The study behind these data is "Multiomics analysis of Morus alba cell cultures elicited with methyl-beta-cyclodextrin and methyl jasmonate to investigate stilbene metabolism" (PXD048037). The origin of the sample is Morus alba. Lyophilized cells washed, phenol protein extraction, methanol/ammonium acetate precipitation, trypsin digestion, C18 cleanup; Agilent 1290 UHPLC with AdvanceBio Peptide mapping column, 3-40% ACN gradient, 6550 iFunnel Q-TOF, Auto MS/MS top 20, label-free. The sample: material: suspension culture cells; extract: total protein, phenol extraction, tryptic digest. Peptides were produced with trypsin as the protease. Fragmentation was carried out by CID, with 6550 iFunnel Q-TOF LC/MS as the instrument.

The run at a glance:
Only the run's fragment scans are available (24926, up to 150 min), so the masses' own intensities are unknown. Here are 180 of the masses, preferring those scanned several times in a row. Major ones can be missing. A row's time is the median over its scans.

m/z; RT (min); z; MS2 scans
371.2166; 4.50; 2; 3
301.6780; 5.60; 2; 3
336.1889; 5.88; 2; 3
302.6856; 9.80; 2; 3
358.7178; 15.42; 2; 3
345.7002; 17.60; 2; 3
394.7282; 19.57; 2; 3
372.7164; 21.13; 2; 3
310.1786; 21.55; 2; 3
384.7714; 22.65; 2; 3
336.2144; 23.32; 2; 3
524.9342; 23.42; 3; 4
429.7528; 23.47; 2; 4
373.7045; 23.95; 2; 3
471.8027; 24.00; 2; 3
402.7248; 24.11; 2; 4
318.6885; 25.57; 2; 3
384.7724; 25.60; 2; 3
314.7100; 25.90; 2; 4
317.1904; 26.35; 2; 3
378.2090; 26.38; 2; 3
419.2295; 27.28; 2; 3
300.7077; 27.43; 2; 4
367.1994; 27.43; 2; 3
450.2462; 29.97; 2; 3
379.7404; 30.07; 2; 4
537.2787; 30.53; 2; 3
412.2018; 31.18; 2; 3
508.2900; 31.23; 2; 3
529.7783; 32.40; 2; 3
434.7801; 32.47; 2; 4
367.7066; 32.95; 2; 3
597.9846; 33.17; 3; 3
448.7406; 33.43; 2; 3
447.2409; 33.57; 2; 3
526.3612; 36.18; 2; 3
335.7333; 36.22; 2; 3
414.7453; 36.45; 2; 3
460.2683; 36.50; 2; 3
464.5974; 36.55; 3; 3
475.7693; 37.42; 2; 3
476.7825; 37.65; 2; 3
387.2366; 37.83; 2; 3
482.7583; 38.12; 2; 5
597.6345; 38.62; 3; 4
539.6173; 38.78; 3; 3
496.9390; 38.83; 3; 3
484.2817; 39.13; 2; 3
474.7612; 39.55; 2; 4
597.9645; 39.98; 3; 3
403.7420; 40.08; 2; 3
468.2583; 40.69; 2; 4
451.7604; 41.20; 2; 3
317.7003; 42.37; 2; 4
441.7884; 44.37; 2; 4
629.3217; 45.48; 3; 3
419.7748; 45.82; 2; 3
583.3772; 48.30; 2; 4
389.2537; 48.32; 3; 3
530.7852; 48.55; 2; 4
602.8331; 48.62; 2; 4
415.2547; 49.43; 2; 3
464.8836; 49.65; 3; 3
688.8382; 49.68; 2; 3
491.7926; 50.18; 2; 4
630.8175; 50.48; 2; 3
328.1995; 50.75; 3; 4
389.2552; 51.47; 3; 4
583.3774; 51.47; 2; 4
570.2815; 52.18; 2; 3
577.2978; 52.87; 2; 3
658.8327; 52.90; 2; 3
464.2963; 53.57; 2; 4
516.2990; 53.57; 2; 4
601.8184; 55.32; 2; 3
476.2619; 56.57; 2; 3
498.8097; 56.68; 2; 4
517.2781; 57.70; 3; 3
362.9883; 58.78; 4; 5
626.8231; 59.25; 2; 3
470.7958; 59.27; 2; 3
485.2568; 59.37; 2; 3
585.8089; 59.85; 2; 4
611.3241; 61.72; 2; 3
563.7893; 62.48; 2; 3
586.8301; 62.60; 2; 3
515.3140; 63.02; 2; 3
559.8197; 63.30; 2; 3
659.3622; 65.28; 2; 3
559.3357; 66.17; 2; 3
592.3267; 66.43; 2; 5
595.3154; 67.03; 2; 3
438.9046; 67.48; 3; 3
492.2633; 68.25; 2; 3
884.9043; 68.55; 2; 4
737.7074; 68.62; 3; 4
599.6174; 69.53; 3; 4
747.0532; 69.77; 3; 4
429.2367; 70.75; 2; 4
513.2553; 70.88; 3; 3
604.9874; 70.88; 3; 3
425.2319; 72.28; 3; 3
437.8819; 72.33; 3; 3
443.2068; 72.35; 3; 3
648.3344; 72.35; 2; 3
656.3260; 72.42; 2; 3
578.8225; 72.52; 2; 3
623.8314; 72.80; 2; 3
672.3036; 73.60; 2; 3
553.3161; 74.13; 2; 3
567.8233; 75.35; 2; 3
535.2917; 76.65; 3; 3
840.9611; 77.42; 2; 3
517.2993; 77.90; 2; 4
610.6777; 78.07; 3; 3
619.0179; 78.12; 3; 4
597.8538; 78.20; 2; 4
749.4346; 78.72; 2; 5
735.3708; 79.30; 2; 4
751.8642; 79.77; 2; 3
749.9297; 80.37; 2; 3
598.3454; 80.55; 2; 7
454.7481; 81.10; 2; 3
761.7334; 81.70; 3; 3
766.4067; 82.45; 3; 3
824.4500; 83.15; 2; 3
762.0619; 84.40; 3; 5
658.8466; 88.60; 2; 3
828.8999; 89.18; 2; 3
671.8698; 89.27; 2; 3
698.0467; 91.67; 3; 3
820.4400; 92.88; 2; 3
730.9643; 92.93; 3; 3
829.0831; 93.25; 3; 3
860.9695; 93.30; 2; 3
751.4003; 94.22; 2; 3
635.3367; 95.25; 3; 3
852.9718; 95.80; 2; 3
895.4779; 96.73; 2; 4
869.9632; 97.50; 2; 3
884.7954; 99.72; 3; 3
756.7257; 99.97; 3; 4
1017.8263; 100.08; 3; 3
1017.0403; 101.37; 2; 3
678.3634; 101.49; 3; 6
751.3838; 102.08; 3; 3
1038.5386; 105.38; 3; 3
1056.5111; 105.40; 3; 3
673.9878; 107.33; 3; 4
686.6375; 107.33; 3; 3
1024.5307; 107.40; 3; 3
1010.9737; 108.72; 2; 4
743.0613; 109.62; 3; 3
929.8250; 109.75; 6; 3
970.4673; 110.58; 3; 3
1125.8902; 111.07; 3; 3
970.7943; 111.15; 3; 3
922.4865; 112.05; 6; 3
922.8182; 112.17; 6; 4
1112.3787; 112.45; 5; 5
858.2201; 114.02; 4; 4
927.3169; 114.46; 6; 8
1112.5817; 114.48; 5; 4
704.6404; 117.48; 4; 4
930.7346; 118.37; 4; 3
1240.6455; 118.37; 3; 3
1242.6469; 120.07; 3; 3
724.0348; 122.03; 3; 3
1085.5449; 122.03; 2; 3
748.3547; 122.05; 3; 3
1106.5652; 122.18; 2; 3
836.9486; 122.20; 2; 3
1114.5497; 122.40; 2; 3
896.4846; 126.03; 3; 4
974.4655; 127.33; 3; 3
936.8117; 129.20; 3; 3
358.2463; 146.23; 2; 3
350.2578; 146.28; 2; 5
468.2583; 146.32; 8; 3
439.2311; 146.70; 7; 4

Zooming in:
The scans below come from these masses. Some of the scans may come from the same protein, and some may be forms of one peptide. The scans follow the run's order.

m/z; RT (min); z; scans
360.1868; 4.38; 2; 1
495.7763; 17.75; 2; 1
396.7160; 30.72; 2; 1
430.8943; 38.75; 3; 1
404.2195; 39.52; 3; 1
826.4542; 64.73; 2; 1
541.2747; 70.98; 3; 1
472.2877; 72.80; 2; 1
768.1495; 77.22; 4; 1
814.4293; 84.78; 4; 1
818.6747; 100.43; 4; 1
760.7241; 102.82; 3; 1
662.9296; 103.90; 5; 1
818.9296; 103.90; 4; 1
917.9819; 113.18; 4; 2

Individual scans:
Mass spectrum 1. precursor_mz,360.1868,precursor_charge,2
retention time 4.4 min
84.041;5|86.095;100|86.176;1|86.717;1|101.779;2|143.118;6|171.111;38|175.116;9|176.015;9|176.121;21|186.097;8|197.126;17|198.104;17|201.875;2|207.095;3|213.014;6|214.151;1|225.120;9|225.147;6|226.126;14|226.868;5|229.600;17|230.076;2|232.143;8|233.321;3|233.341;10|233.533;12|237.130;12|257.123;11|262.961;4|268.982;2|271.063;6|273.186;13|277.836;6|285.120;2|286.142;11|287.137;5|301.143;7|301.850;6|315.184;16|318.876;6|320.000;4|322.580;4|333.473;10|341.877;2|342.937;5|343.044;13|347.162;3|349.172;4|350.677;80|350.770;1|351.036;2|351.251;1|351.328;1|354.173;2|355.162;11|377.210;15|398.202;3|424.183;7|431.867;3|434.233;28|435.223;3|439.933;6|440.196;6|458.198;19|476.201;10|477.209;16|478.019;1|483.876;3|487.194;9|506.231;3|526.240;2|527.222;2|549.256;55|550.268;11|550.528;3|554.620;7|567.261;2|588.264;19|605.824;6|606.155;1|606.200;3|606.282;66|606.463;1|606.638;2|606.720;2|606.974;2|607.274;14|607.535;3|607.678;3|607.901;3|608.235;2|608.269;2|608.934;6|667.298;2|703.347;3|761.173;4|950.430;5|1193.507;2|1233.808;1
Top hit: LGDGTTR (high, 95%)
From: V-type proton ATPase subunit (L484_006060, W9QL95, Morus notabilis)
Fragment matches: Imm-L/I 86.095; a2 143.118; b2 171.111; y1 175.116; internal GDG 230.076; b3 286.142; y3 377.210; y4 434.233; y5 549.256; y6-H2O 588.264; y6 606.282

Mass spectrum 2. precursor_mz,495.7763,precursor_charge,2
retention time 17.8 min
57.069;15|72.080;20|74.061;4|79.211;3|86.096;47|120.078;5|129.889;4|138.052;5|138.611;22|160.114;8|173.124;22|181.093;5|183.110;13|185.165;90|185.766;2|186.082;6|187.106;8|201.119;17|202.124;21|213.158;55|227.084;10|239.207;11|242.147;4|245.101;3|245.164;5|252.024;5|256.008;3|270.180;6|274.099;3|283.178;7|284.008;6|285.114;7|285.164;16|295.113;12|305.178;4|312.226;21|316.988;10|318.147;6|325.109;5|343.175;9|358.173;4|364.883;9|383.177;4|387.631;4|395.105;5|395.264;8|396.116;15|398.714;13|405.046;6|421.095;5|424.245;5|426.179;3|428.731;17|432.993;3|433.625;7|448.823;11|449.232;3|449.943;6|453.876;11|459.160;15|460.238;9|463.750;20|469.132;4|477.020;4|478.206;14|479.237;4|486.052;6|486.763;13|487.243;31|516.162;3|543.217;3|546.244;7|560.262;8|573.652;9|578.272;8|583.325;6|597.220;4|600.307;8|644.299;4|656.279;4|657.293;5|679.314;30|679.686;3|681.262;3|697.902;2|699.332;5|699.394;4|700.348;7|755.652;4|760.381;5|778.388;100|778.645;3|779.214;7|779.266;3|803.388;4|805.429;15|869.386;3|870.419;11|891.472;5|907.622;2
Top hit: VLVTESGSAK (very high, 99%)
From: Inosine-5'-monophosphate dehydrogenase (L484_019247, W9RD41, Morus notabilis)
Fragment matches: Imm-V 72.080; Imm-L/I 86.096; a2 185.165; y2-NH3 201.119; b2 213.158; internal ESG 274.099; y3 305.178; b3 312.226; b4-H2O 395.264; y5 449.232; precursor-H2O 2+ 486.763; y6-H2O 560.262; y6 578.272; y7 679.314; y8-H2O 760.381; y8 778.388; y9 891.472

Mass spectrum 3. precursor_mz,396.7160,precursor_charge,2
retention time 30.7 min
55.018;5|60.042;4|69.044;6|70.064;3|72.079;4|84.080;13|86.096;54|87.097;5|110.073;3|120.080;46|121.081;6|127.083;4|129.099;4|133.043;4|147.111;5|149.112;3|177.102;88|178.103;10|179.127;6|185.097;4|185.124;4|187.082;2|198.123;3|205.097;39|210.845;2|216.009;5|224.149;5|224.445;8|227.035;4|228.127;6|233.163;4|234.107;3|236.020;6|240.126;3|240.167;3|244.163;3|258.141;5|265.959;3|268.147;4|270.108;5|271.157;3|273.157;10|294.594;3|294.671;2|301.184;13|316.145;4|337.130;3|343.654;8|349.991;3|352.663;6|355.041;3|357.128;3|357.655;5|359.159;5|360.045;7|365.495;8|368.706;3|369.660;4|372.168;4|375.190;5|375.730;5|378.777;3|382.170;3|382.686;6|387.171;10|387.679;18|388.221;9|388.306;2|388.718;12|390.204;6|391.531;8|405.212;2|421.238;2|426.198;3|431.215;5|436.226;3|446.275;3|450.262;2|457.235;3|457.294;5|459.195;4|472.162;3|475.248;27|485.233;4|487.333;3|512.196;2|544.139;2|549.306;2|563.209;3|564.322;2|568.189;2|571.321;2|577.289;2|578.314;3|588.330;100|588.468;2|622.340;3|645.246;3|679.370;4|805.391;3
Top hit: GFLSSGPK (very high, 99%)
From: NADP-dependent oxidoreductase domain-containing protein (L484_021750, W9RWG0, Morus notabilis)
Fragment matches: Imm-P 70.064; Imm-K-NH3 84.080; Imm-L/I 86.096; Imm-F 120.080; y1 147.111; a2 177.102; b2-H2O 187.082; b2 205.097; y2 244.163; y6 2+ 294.671; y3 301.184; y4 388.221; b4 405.212; y5-H2O 457.235; y5 475.248; y6 588.330

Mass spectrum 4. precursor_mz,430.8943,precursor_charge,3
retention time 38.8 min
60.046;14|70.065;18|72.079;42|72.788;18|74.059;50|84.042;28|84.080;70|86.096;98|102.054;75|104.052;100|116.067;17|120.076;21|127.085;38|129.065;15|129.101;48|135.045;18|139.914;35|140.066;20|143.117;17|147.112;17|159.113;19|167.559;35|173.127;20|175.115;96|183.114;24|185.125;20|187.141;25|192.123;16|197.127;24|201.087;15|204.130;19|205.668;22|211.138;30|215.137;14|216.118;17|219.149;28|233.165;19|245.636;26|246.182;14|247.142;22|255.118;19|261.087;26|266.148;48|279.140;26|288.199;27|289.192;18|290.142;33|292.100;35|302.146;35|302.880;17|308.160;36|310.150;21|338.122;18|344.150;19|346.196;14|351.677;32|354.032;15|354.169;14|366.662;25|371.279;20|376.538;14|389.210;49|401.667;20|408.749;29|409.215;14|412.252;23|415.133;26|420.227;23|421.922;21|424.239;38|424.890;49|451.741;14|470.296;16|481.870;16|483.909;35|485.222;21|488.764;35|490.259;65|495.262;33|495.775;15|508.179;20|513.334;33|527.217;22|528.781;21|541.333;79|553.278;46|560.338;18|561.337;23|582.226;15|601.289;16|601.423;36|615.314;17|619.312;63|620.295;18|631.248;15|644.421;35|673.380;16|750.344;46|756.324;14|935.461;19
Top hit: KVAE[Methyl]VMETVDR (moderate, 75%); alternatively K[Methyl]VAEVMETVDR (very low, 10%)
Positional isomers that this scan does not fully resolve.
From: protein-L-isoaspartate(D-aspartate) O-methyltransferase (L484_018948, W9RSM5, Morus notabilis)
Fragment matches (best match): Imm-V 72.079; Imm-T 74.059; Imm-K-NH3 84.080; Imm-E 102.054; Imm-M 104.052; y4 2+ 245.636; y2 290.142; y5 2+ 310.150; y3 389.210; precursor-H2O 3+ 424.890; b8 2+ 451.741; y4 490.259; a5 513.334; b5 541.333; y5-H2O 601.289; y5 619.312; y6 750.344

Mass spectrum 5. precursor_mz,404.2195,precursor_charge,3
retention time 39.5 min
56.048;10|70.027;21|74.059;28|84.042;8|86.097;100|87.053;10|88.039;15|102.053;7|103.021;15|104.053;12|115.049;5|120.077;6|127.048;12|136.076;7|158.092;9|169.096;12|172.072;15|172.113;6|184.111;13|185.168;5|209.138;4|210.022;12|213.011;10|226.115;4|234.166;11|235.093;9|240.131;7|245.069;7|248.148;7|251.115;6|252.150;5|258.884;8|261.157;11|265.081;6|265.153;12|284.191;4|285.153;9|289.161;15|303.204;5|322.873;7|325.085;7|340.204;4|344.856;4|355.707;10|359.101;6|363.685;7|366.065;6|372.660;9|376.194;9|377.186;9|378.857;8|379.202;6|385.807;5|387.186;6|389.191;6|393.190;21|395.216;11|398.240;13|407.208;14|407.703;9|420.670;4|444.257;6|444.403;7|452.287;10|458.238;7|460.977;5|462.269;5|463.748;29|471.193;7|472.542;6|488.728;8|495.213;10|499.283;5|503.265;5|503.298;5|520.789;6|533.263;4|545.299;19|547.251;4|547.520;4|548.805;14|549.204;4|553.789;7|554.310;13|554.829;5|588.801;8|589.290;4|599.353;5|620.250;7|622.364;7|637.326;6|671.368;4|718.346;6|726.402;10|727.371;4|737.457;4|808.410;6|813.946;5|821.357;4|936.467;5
Top hit: NGLISAEELHK (high, 85%)
From: Putative calcium-binding protein CML27 (L484_017382, W9R519, Morus notabilis)
Fragment matches: y1 2+ 74.059; Imm-L/I 86.097; b2 172.072; b3 285.153; b4 398.240; y7 2+ 407.208; y8 2+ 463.748; y10 2+ 548.805; y5-H2O 637.326

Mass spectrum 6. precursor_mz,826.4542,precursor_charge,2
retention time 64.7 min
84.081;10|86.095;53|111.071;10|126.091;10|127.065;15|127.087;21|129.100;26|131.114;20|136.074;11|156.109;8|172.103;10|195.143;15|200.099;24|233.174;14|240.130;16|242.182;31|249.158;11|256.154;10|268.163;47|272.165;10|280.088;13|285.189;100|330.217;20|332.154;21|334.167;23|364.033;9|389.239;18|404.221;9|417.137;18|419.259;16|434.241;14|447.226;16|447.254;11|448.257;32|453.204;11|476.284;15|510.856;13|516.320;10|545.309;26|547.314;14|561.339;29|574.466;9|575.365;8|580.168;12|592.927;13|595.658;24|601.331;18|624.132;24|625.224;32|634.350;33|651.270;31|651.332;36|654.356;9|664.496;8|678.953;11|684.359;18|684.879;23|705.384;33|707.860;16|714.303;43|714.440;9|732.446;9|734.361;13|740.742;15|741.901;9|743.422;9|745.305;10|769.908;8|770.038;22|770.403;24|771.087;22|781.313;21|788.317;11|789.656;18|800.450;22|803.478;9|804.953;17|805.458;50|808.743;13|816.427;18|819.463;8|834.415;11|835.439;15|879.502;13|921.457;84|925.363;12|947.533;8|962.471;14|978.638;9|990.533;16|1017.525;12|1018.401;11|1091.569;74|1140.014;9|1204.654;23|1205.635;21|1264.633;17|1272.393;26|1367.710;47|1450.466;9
Top hit: IK[Carbamyl]YIGLSEASASTIR (high, 90%)
From: NADP-dependent oxidoreductase domain-containing protein (L484_021750, W9RWG0, Morus notabilis)
Fragment matches: Imm-L/I 86.095; Imm-Y 136.074; b2-NH3 268.163; b2 285.189; b3 448.257; y4 476.284; y5 547.314; b4 561.339; b5-NH3 601.331; y6 634.350; y13 2+ 684.359; y7 705.384; y14 2+ 769.908; y8-H2O 816.427; y8 834.415; y9 921.457; b8 947.533; y10-NH3 1017.525; y11 1091.569; y12 1204.654; y13 1367.710

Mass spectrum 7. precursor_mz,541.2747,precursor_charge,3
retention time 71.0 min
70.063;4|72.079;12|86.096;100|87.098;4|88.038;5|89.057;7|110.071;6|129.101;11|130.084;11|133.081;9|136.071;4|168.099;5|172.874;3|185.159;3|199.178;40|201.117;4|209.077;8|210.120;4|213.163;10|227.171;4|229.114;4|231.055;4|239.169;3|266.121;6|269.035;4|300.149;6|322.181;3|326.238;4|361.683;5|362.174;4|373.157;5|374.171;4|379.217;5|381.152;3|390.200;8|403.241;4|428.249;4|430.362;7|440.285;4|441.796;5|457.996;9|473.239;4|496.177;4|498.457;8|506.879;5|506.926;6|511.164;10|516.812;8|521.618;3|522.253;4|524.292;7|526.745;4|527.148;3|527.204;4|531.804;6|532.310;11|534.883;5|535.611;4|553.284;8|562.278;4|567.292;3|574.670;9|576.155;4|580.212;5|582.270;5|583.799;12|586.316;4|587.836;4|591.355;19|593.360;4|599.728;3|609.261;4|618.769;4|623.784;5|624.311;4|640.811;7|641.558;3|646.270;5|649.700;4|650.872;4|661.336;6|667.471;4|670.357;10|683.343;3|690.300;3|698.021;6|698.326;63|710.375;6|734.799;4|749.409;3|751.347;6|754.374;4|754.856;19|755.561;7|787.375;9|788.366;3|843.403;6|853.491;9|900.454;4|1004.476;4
Top hit: LLDDGAHIYFC[Carbamidomethyl]GLK (high, 90%)
From: Ferredoxin--NADP reductase, chloroplastic (L484_026009, W9R7S9, Morus notabilis)
Fragment matches: Imm-L/I 86.096; Imm-D 88.038; Imm-H 110.071; y1-H2O 129.101; y1-NH3 130.084; a2 199.178; b2 227.171; internal GAH 266.121; b7 2+ 361.683; y5 624.311; y11 2+ 640.811; y12 2+ 698.326; y13 2+ 754.856; y6 787.375; y7 900.454

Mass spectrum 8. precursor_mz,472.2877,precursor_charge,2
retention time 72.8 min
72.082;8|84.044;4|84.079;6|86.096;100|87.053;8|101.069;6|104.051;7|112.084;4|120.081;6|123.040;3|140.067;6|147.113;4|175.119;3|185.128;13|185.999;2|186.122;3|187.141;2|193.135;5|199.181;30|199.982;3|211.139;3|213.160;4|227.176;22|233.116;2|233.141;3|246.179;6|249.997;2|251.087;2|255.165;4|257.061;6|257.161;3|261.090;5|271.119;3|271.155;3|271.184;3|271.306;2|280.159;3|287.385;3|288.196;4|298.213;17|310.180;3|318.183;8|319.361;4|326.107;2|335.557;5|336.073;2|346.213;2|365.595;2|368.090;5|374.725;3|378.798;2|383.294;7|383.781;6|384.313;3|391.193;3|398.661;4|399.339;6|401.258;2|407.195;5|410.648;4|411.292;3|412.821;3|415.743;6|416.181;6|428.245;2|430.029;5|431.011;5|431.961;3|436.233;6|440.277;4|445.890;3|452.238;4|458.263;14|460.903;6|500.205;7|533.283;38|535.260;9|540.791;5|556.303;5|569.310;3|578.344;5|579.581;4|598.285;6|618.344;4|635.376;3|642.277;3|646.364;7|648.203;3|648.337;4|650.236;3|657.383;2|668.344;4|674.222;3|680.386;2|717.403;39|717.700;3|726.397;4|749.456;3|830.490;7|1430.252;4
Top hit: LLAIPNFR (very high, 99%)
From: Protein STRUBBELIG-RECEPTOR FAMILY 3 (L484_022166, W9R848, Morus notabilis)
Fragment matches: Imm-L/I 86.096; Imm-F 120.081; y1 175.119; internal LA 185.128; a2 199.181; b2 227.176; b3 298.213; b4 411.292; y7 2+ 415.743; y3 436.233; y4 533.283; y5 646.364; y6 717.403; y7 830.490

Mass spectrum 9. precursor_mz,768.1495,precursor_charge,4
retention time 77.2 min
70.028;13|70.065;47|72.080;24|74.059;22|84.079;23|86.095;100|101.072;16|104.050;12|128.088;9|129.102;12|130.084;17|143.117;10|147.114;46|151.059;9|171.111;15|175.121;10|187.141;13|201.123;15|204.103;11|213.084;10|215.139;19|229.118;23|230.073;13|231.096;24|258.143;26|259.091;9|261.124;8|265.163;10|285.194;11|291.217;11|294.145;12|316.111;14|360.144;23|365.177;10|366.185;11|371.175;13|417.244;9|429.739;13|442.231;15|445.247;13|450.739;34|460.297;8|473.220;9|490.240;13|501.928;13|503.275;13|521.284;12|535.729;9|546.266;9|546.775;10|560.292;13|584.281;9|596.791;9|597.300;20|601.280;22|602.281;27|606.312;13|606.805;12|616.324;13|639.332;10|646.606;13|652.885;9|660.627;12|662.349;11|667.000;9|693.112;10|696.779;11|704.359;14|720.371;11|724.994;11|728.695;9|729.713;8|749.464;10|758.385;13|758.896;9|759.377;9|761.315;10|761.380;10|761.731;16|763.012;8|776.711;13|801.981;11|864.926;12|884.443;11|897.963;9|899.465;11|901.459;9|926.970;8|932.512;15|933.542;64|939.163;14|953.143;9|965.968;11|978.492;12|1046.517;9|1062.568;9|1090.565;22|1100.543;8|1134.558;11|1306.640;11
Top hit: no reliable match

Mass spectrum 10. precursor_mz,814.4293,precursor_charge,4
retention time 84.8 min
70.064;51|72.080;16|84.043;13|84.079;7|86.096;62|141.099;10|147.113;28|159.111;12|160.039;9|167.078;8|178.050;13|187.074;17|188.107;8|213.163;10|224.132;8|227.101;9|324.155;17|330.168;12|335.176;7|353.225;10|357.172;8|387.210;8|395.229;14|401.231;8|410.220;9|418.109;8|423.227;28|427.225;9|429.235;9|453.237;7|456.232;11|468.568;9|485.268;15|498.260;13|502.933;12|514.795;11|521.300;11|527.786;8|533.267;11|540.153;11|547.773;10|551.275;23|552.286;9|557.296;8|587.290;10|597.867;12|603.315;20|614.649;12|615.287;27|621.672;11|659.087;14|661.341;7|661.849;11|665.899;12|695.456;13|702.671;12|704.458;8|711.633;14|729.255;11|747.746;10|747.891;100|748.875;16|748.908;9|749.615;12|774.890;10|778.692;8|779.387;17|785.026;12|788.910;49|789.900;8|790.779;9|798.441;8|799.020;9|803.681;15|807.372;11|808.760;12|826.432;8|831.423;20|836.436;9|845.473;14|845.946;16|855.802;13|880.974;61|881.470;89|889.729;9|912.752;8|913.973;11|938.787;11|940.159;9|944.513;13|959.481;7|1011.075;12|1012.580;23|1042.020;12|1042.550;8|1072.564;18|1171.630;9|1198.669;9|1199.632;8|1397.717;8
Top hit: KLAGDPNLHFVESPALAPPEVQIDLAEQQK (high, 90%)
From: a variant or close relative of GTP-binding nuclear protein (L484_025645, W9RXL6, Morus notabilis)
Fragment matches: Imm-P 70.064; Imm-V 72.080; Imm-L/I 86.096; y1 147.113; internal PPE 324.155; internal PPEV 423.227; b5 485.268; y9-H2O 2+ 527.786; y5 603.315; b12 2+ 661.341; y13 2+ 747.891; y14-NH3 2+ 774.890; b15 2+ 788.910; b23 3+ 808.760; y7 831.423; b16-H2O 2+ 836.436; b17 2+ 880.974; b17 2+ isotope 881.470; y8 944.513; b20 2+ 1042.550; y9 1072.564; y10 1171.630; y12 1397.717

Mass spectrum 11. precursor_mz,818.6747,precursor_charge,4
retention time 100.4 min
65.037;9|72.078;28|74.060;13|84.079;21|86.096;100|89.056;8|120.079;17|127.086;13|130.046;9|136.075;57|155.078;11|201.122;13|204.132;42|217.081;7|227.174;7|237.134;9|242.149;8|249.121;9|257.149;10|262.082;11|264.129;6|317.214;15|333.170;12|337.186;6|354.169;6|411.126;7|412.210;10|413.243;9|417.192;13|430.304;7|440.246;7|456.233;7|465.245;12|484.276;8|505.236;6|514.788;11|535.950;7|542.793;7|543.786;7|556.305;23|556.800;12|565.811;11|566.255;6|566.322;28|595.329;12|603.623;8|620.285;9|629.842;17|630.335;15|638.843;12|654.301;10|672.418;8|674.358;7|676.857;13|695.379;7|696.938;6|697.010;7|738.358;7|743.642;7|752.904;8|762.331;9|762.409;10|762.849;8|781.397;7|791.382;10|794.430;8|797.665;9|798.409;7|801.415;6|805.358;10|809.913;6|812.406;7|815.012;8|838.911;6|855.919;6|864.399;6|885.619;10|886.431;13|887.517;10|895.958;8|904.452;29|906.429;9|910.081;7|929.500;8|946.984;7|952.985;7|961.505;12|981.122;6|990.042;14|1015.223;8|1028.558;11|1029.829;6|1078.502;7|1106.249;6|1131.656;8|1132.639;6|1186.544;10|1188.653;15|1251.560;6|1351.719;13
Top hit: LIHHAVNSGVTFLDTSDIYGPFTNEILLGK (high, 90%)
From: NADP-dependent oxidoreductase domain-containing protein (L484_021750, W9RWG0, Morus notabilis)
Fragment matches: Imm-V 72.078; y1 2+ 74.060; Imm-L/I 86.096; Imm-F 120.079; Imm-Y 136.075; internal VT 201.122; y2 204.132; internal DT 217.081; b2 227.174; b4-H2O 2+ 242.149; internal TF 249.121; y3 317.214; y4 430.304; b9 2+ 465.245; b10 2+ 514.788; b15 3+ 535.950; b11-H2O 2+ 556.305; b11-NH3 2+ 556.800; y10 2+ 566.322; b12-H2O 2+ 629.842; b12-NH3 2+ 630.335; b12 2+ 638.843; y6 672.418; b13 2+ 695.379; b14 2+ 752.904; b15-H2O 2+ 794.430; y8 887.517; b17 2+ 904.452; b9 929.500; b10 1028.558; y10 1131.656; y11 1188.653; y12 1351.719

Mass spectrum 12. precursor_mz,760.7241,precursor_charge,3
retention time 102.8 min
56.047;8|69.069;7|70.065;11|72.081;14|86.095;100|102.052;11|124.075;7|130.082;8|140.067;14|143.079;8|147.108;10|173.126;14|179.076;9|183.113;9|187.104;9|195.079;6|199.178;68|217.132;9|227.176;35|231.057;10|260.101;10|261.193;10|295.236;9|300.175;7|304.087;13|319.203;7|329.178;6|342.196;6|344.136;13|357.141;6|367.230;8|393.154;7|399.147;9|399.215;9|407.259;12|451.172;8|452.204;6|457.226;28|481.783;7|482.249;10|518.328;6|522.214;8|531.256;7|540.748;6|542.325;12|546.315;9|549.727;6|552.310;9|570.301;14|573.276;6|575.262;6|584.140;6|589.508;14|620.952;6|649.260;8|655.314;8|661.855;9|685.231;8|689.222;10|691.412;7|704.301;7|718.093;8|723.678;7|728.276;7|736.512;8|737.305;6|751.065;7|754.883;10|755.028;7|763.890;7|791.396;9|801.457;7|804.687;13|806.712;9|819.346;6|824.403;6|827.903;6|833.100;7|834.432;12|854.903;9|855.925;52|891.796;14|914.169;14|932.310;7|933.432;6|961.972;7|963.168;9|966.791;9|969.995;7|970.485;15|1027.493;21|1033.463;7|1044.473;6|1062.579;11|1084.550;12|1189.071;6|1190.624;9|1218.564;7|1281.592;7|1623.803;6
Top hit: ILDDIGGAFGMGAVGGSAFHFLK (high, 90%)
From: Mitochondrial import inner membrane translocase subunit TIM17-2 (L484_006999, W9SV38, Morus notabilis)
Fragment matches: Imm-V 72.081; Imm-L/I 86.095; a2 199.178; b2 227.176; b3 342.196; internal FGMG 393.154; y3 407.259; b4 457.226; y9 2+ 482.249; b5-H2O 552.310; b5 570.301; y15-NH3 2+ 754.883; precursor-NH3 3+ 755.028; y18 2+ 855.925; y20 2+ 969.995; y21 2+ 1027.493; y10 1062.579; y12 1190.624; b13 1218.564

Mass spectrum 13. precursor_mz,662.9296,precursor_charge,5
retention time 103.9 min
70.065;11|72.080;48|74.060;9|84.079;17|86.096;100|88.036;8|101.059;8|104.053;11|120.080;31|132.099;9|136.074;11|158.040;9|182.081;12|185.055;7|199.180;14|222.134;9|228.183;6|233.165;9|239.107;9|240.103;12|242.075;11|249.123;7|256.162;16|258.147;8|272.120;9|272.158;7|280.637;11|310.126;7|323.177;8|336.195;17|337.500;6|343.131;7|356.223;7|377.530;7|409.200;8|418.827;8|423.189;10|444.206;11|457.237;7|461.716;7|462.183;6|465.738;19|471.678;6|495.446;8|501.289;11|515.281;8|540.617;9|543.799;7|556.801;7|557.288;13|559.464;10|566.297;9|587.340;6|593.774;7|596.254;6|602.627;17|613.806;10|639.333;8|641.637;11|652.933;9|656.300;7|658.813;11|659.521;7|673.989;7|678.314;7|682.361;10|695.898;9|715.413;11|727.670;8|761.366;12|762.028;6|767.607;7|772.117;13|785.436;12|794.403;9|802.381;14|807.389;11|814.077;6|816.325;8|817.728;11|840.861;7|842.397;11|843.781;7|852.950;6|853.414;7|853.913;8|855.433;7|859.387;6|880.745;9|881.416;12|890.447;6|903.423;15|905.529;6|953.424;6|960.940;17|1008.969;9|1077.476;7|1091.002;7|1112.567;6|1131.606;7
Top hit: LIHHAVDSGVTFLDTSDLYGPFTNEILLGK and a calcium ion in place of two protons (+37.947 Da), position not fixed by the fragments (low, 40%)
From: NADP-dependent oxidoreductase domain-containing protein (L484_021750, W9RWG0, Morus notabilis) (or a close relative), if the peptide is right
Fragment matches: Imm-P 70.065; Imm-V 72.080; y1 2+ 74.060; Imm-K-NH3 84.079; Imm-L/I 86.096; Imm-F 120.080; Imm-Y 136.074; a2 199.180; b6 2+ 336.195; b11 3+ 377.530; b9 2+ 465.738; b4 501.289; b10 2+ 515.281; b11-H2O 2+ 556.801; y11 2+ 613.806; b12 2+ 639.333; precursor-NH3 5+ 659.521; y7-NH3 807.389; b8-H2O 855.433; y16 2+ 903.423; y17 2+ 960.940; y18-NH3 2+ 1008.969; y19 2+ 1091.002; b11-H2O 1112.567

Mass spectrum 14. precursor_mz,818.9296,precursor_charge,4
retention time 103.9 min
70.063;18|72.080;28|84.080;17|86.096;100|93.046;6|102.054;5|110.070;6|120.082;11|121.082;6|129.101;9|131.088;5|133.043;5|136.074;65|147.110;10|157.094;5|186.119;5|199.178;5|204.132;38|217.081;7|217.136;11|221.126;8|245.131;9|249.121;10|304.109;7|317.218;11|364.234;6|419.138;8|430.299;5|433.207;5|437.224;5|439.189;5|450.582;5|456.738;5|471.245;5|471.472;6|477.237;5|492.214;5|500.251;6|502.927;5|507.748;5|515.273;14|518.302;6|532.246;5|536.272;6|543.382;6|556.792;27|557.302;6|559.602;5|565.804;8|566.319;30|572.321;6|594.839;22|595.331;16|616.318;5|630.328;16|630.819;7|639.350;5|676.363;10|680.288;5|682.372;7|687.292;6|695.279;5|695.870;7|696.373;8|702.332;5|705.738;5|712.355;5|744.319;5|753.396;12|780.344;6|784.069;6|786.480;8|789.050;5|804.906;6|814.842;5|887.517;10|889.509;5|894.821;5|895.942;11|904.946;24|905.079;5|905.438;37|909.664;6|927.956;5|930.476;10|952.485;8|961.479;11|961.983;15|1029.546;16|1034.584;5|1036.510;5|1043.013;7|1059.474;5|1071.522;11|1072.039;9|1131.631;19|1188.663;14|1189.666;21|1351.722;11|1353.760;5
Top hit: LIHHAVDSGVTFLDTSDLYGPFTNEILLGK (very high, 99%)
From: NADP-dependent oxidoreductase domain-containing protein (L484_021750, W9RWG0, Morus notabilis) (or a close relative)
Fragment matches: Imm-P 70.063; Imm-V 72.080; Imm-K-NH3 84.080; Imm-L/I 86.096; Imm-E 102.054; Imm-H 110.070; Imm-F 120.082; y1-H2O 129.101; Imm-Y 136.074; a2 199.178; y2 204.132; internal DT 217.081; internal TF-CO 221.126; internal TF 249.121; y3 317.218; b3 364.234; internal DTSD 419.138; y4 430.299; b9-H2O 2+ 456.738; b10 2+ 515.273; b15 3+ 536.272; y5 543.382; b11-H2O 2+ 556.792; b11 2+ 565.804; y10 2+ 566.319; b5 572.321; y11 2+ 594.839; b12-H2O 2+ 630.328; y12 2+ 676.363; b13 2+ 695.870; b13 2+ isotope 696.373; b14 2+ 753.396; y7 786.480; y8 887.517; b17-H2O 2+ 895.942; b17 2+ 904.946; b9 930.476; b18-H2O 2+ 952.485; b18 2+ 961.479; b18 2+ isotope 961.983; b10 1029.546; y9 1034.584; b19 2+ 1043.013; b20 2+ 1071.522; y19 2+ 1072.039; y10 1131.631; y11 1188.663; y11 isotope 1189.666; y12 1351.722

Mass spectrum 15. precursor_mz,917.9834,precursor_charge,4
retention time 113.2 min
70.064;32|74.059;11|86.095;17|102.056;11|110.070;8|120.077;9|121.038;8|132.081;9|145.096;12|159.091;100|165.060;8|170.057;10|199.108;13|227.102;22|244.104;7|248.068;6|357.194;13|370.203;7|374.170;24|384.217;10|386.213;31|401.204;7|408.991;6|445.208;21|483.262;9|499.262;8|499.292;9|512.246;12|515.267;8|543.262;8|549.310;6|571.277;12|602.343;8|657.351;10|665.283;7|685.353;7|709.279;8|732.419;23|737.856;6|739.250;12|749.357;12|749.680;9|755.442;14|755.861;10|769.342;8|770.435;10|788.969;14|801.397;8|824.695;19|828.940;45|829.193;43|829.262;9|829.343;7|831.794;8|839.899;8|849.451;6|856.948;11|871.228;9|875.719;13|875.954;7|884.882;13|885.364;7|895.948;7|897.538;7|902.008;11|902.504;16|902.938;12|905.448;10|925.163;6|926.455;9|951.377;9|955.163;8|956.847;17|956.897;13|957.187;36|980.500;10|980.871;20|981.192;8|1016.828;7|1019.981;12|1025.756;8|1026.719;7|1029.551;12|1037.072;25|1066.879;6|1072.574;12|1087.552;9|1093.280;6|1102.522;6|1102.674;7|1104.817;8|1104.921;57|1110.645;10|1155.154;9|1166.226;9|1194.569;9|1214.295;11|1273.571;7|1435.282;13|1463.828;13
Top hit: LGWPEFAPYDAIHVGAAAPEIPQQLIEQLKPGGR (high, 90%)
From: protein-L-isoaspartate(D-aspartate) O-methyltransferase (L484_018948, W9RSM5, Morus notabilis)
Fragment matches: Imm-P 70.064; Imm-L/I 86.095; Imm-E 102.056; Imm-H 110.070; Imm-W 159.091; b3 357.194; internal PEF 374.170; y4 386.213; internal PEFA 445.208; y9 2+ 499.292; y13 2+ 732.419; b13 2+ 749.357; y7 755.442; y22 3+ 770.435; y14 2+ 788.969; b7 801.397; y31 4+ 828.940; y31 4+ isotope 829.193; y24 3+ 831.794; y16 2+ 902.008; y16 2+ isotope 902.504; y27 3+ 956.847; y27 3+ isotope 957.187; y29 3+ 1029.551; y20 2+ 1037.072; y30 3+ 1072.574; y31 3+ 1104.921; y10 1110.645; y22 2+ 1155.154; y13 1463.828

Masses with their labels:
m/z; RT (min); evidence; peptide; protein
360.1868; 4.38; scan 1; LGDGTTR; V-type proton ATPase subunit (W9QL95)
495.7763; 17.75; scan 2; VLVTESGSAK; Inosine-5'-monophosphate dehydrogenase (W9RD41)
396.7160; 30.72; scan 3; GFLSSGPK; NADP-dependent oxidoreductase domain-containing protein (W9RWG0)
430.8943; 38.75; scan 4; KVAE[Methyl]VMETVDR (site uncertain); protein-L-isoaspartate(D-aspartate) O-methyltransferase (W9RSM5)
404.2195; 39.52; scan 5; NGLISAEELHK; Putative calcium-binding protein CML27 (W9R519)
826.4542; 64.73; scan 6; IK[Carbamyl]YIGLSEASASTIR; NADP-dependent oxidoreductase domain-containing protein (W9RWG0)
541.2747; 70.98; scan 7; LLDDGAHIYFC[Carbamidomethyl]GLK; Ferredoxin--NADP reductase, chloroplastic (W9R7S9)
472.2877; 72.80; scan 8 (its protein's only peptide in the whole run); LLAIPNFR; Protein STRUBBELIG-RECEPTOR FAMILY 3 (W9R848) (rests on one peptide)
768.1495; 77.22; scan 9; unassigned; -
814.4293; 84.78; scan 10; KLAGDPNLHFVESPALAPPEVQIDLAEQQK; a variant or close relative of GTP-binding nuclear protein (W9RXL6)
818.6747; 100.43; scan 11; LIHHAVNSGVTFLDTSDIYGPFTNEILLGK; NADP-dependent oxidoreductase domain-containing protein (W9RWG0)
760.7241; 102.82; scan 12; ILDDIGGAFGMGAVGGSAFHFLK; Mitochondrial import inner membrane translocase subunit TIM17-2 (W9SV38)
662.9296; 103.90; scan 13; LIHHAVDSGVTFLDTSDLYGPFTNEILLGK + a calcium ion in place of two protons (+37.947 Da) (site open) (only a guess); NADP-dependent oxidoreductase domain-containing protein (W9RWG0) (or a close relative), if the peptide is right
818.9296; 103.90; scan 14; LIHHAVDSGVTFLDTSDLYGPFTNEILLGK; NADP-dependent oxidoreductase domain-containing protein (W9RWG0) (or a close relative)
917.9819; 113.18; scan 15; LGWPEFAPYDAIHVGAAAPEIPQQLIEQLKPGGR; protein-L-isoaspartate(D-aspartate) O-methyltransferase (W9RSM5)

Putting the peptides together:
- Scans 3, 6, 11 and 14: 4 peptides of NADP-dependent oxidoreductase domain-containing protein (L484_021750, W9RWG0, Morus notabilis). These scans cover residues 42-71, 178-192 and 238-245 of its 369 residues. 1 of the peptides could also come from a close relative. Scan 13 may belong here too.
- Scans 4 and 15: 2 peptides of protein-L-isoaspartate(D-aspartate) O-methyltransferase (L484_018948, W9RSM5, Morus notabilis). These scans cover residues 179-189 and 300-333 of its 378 residues.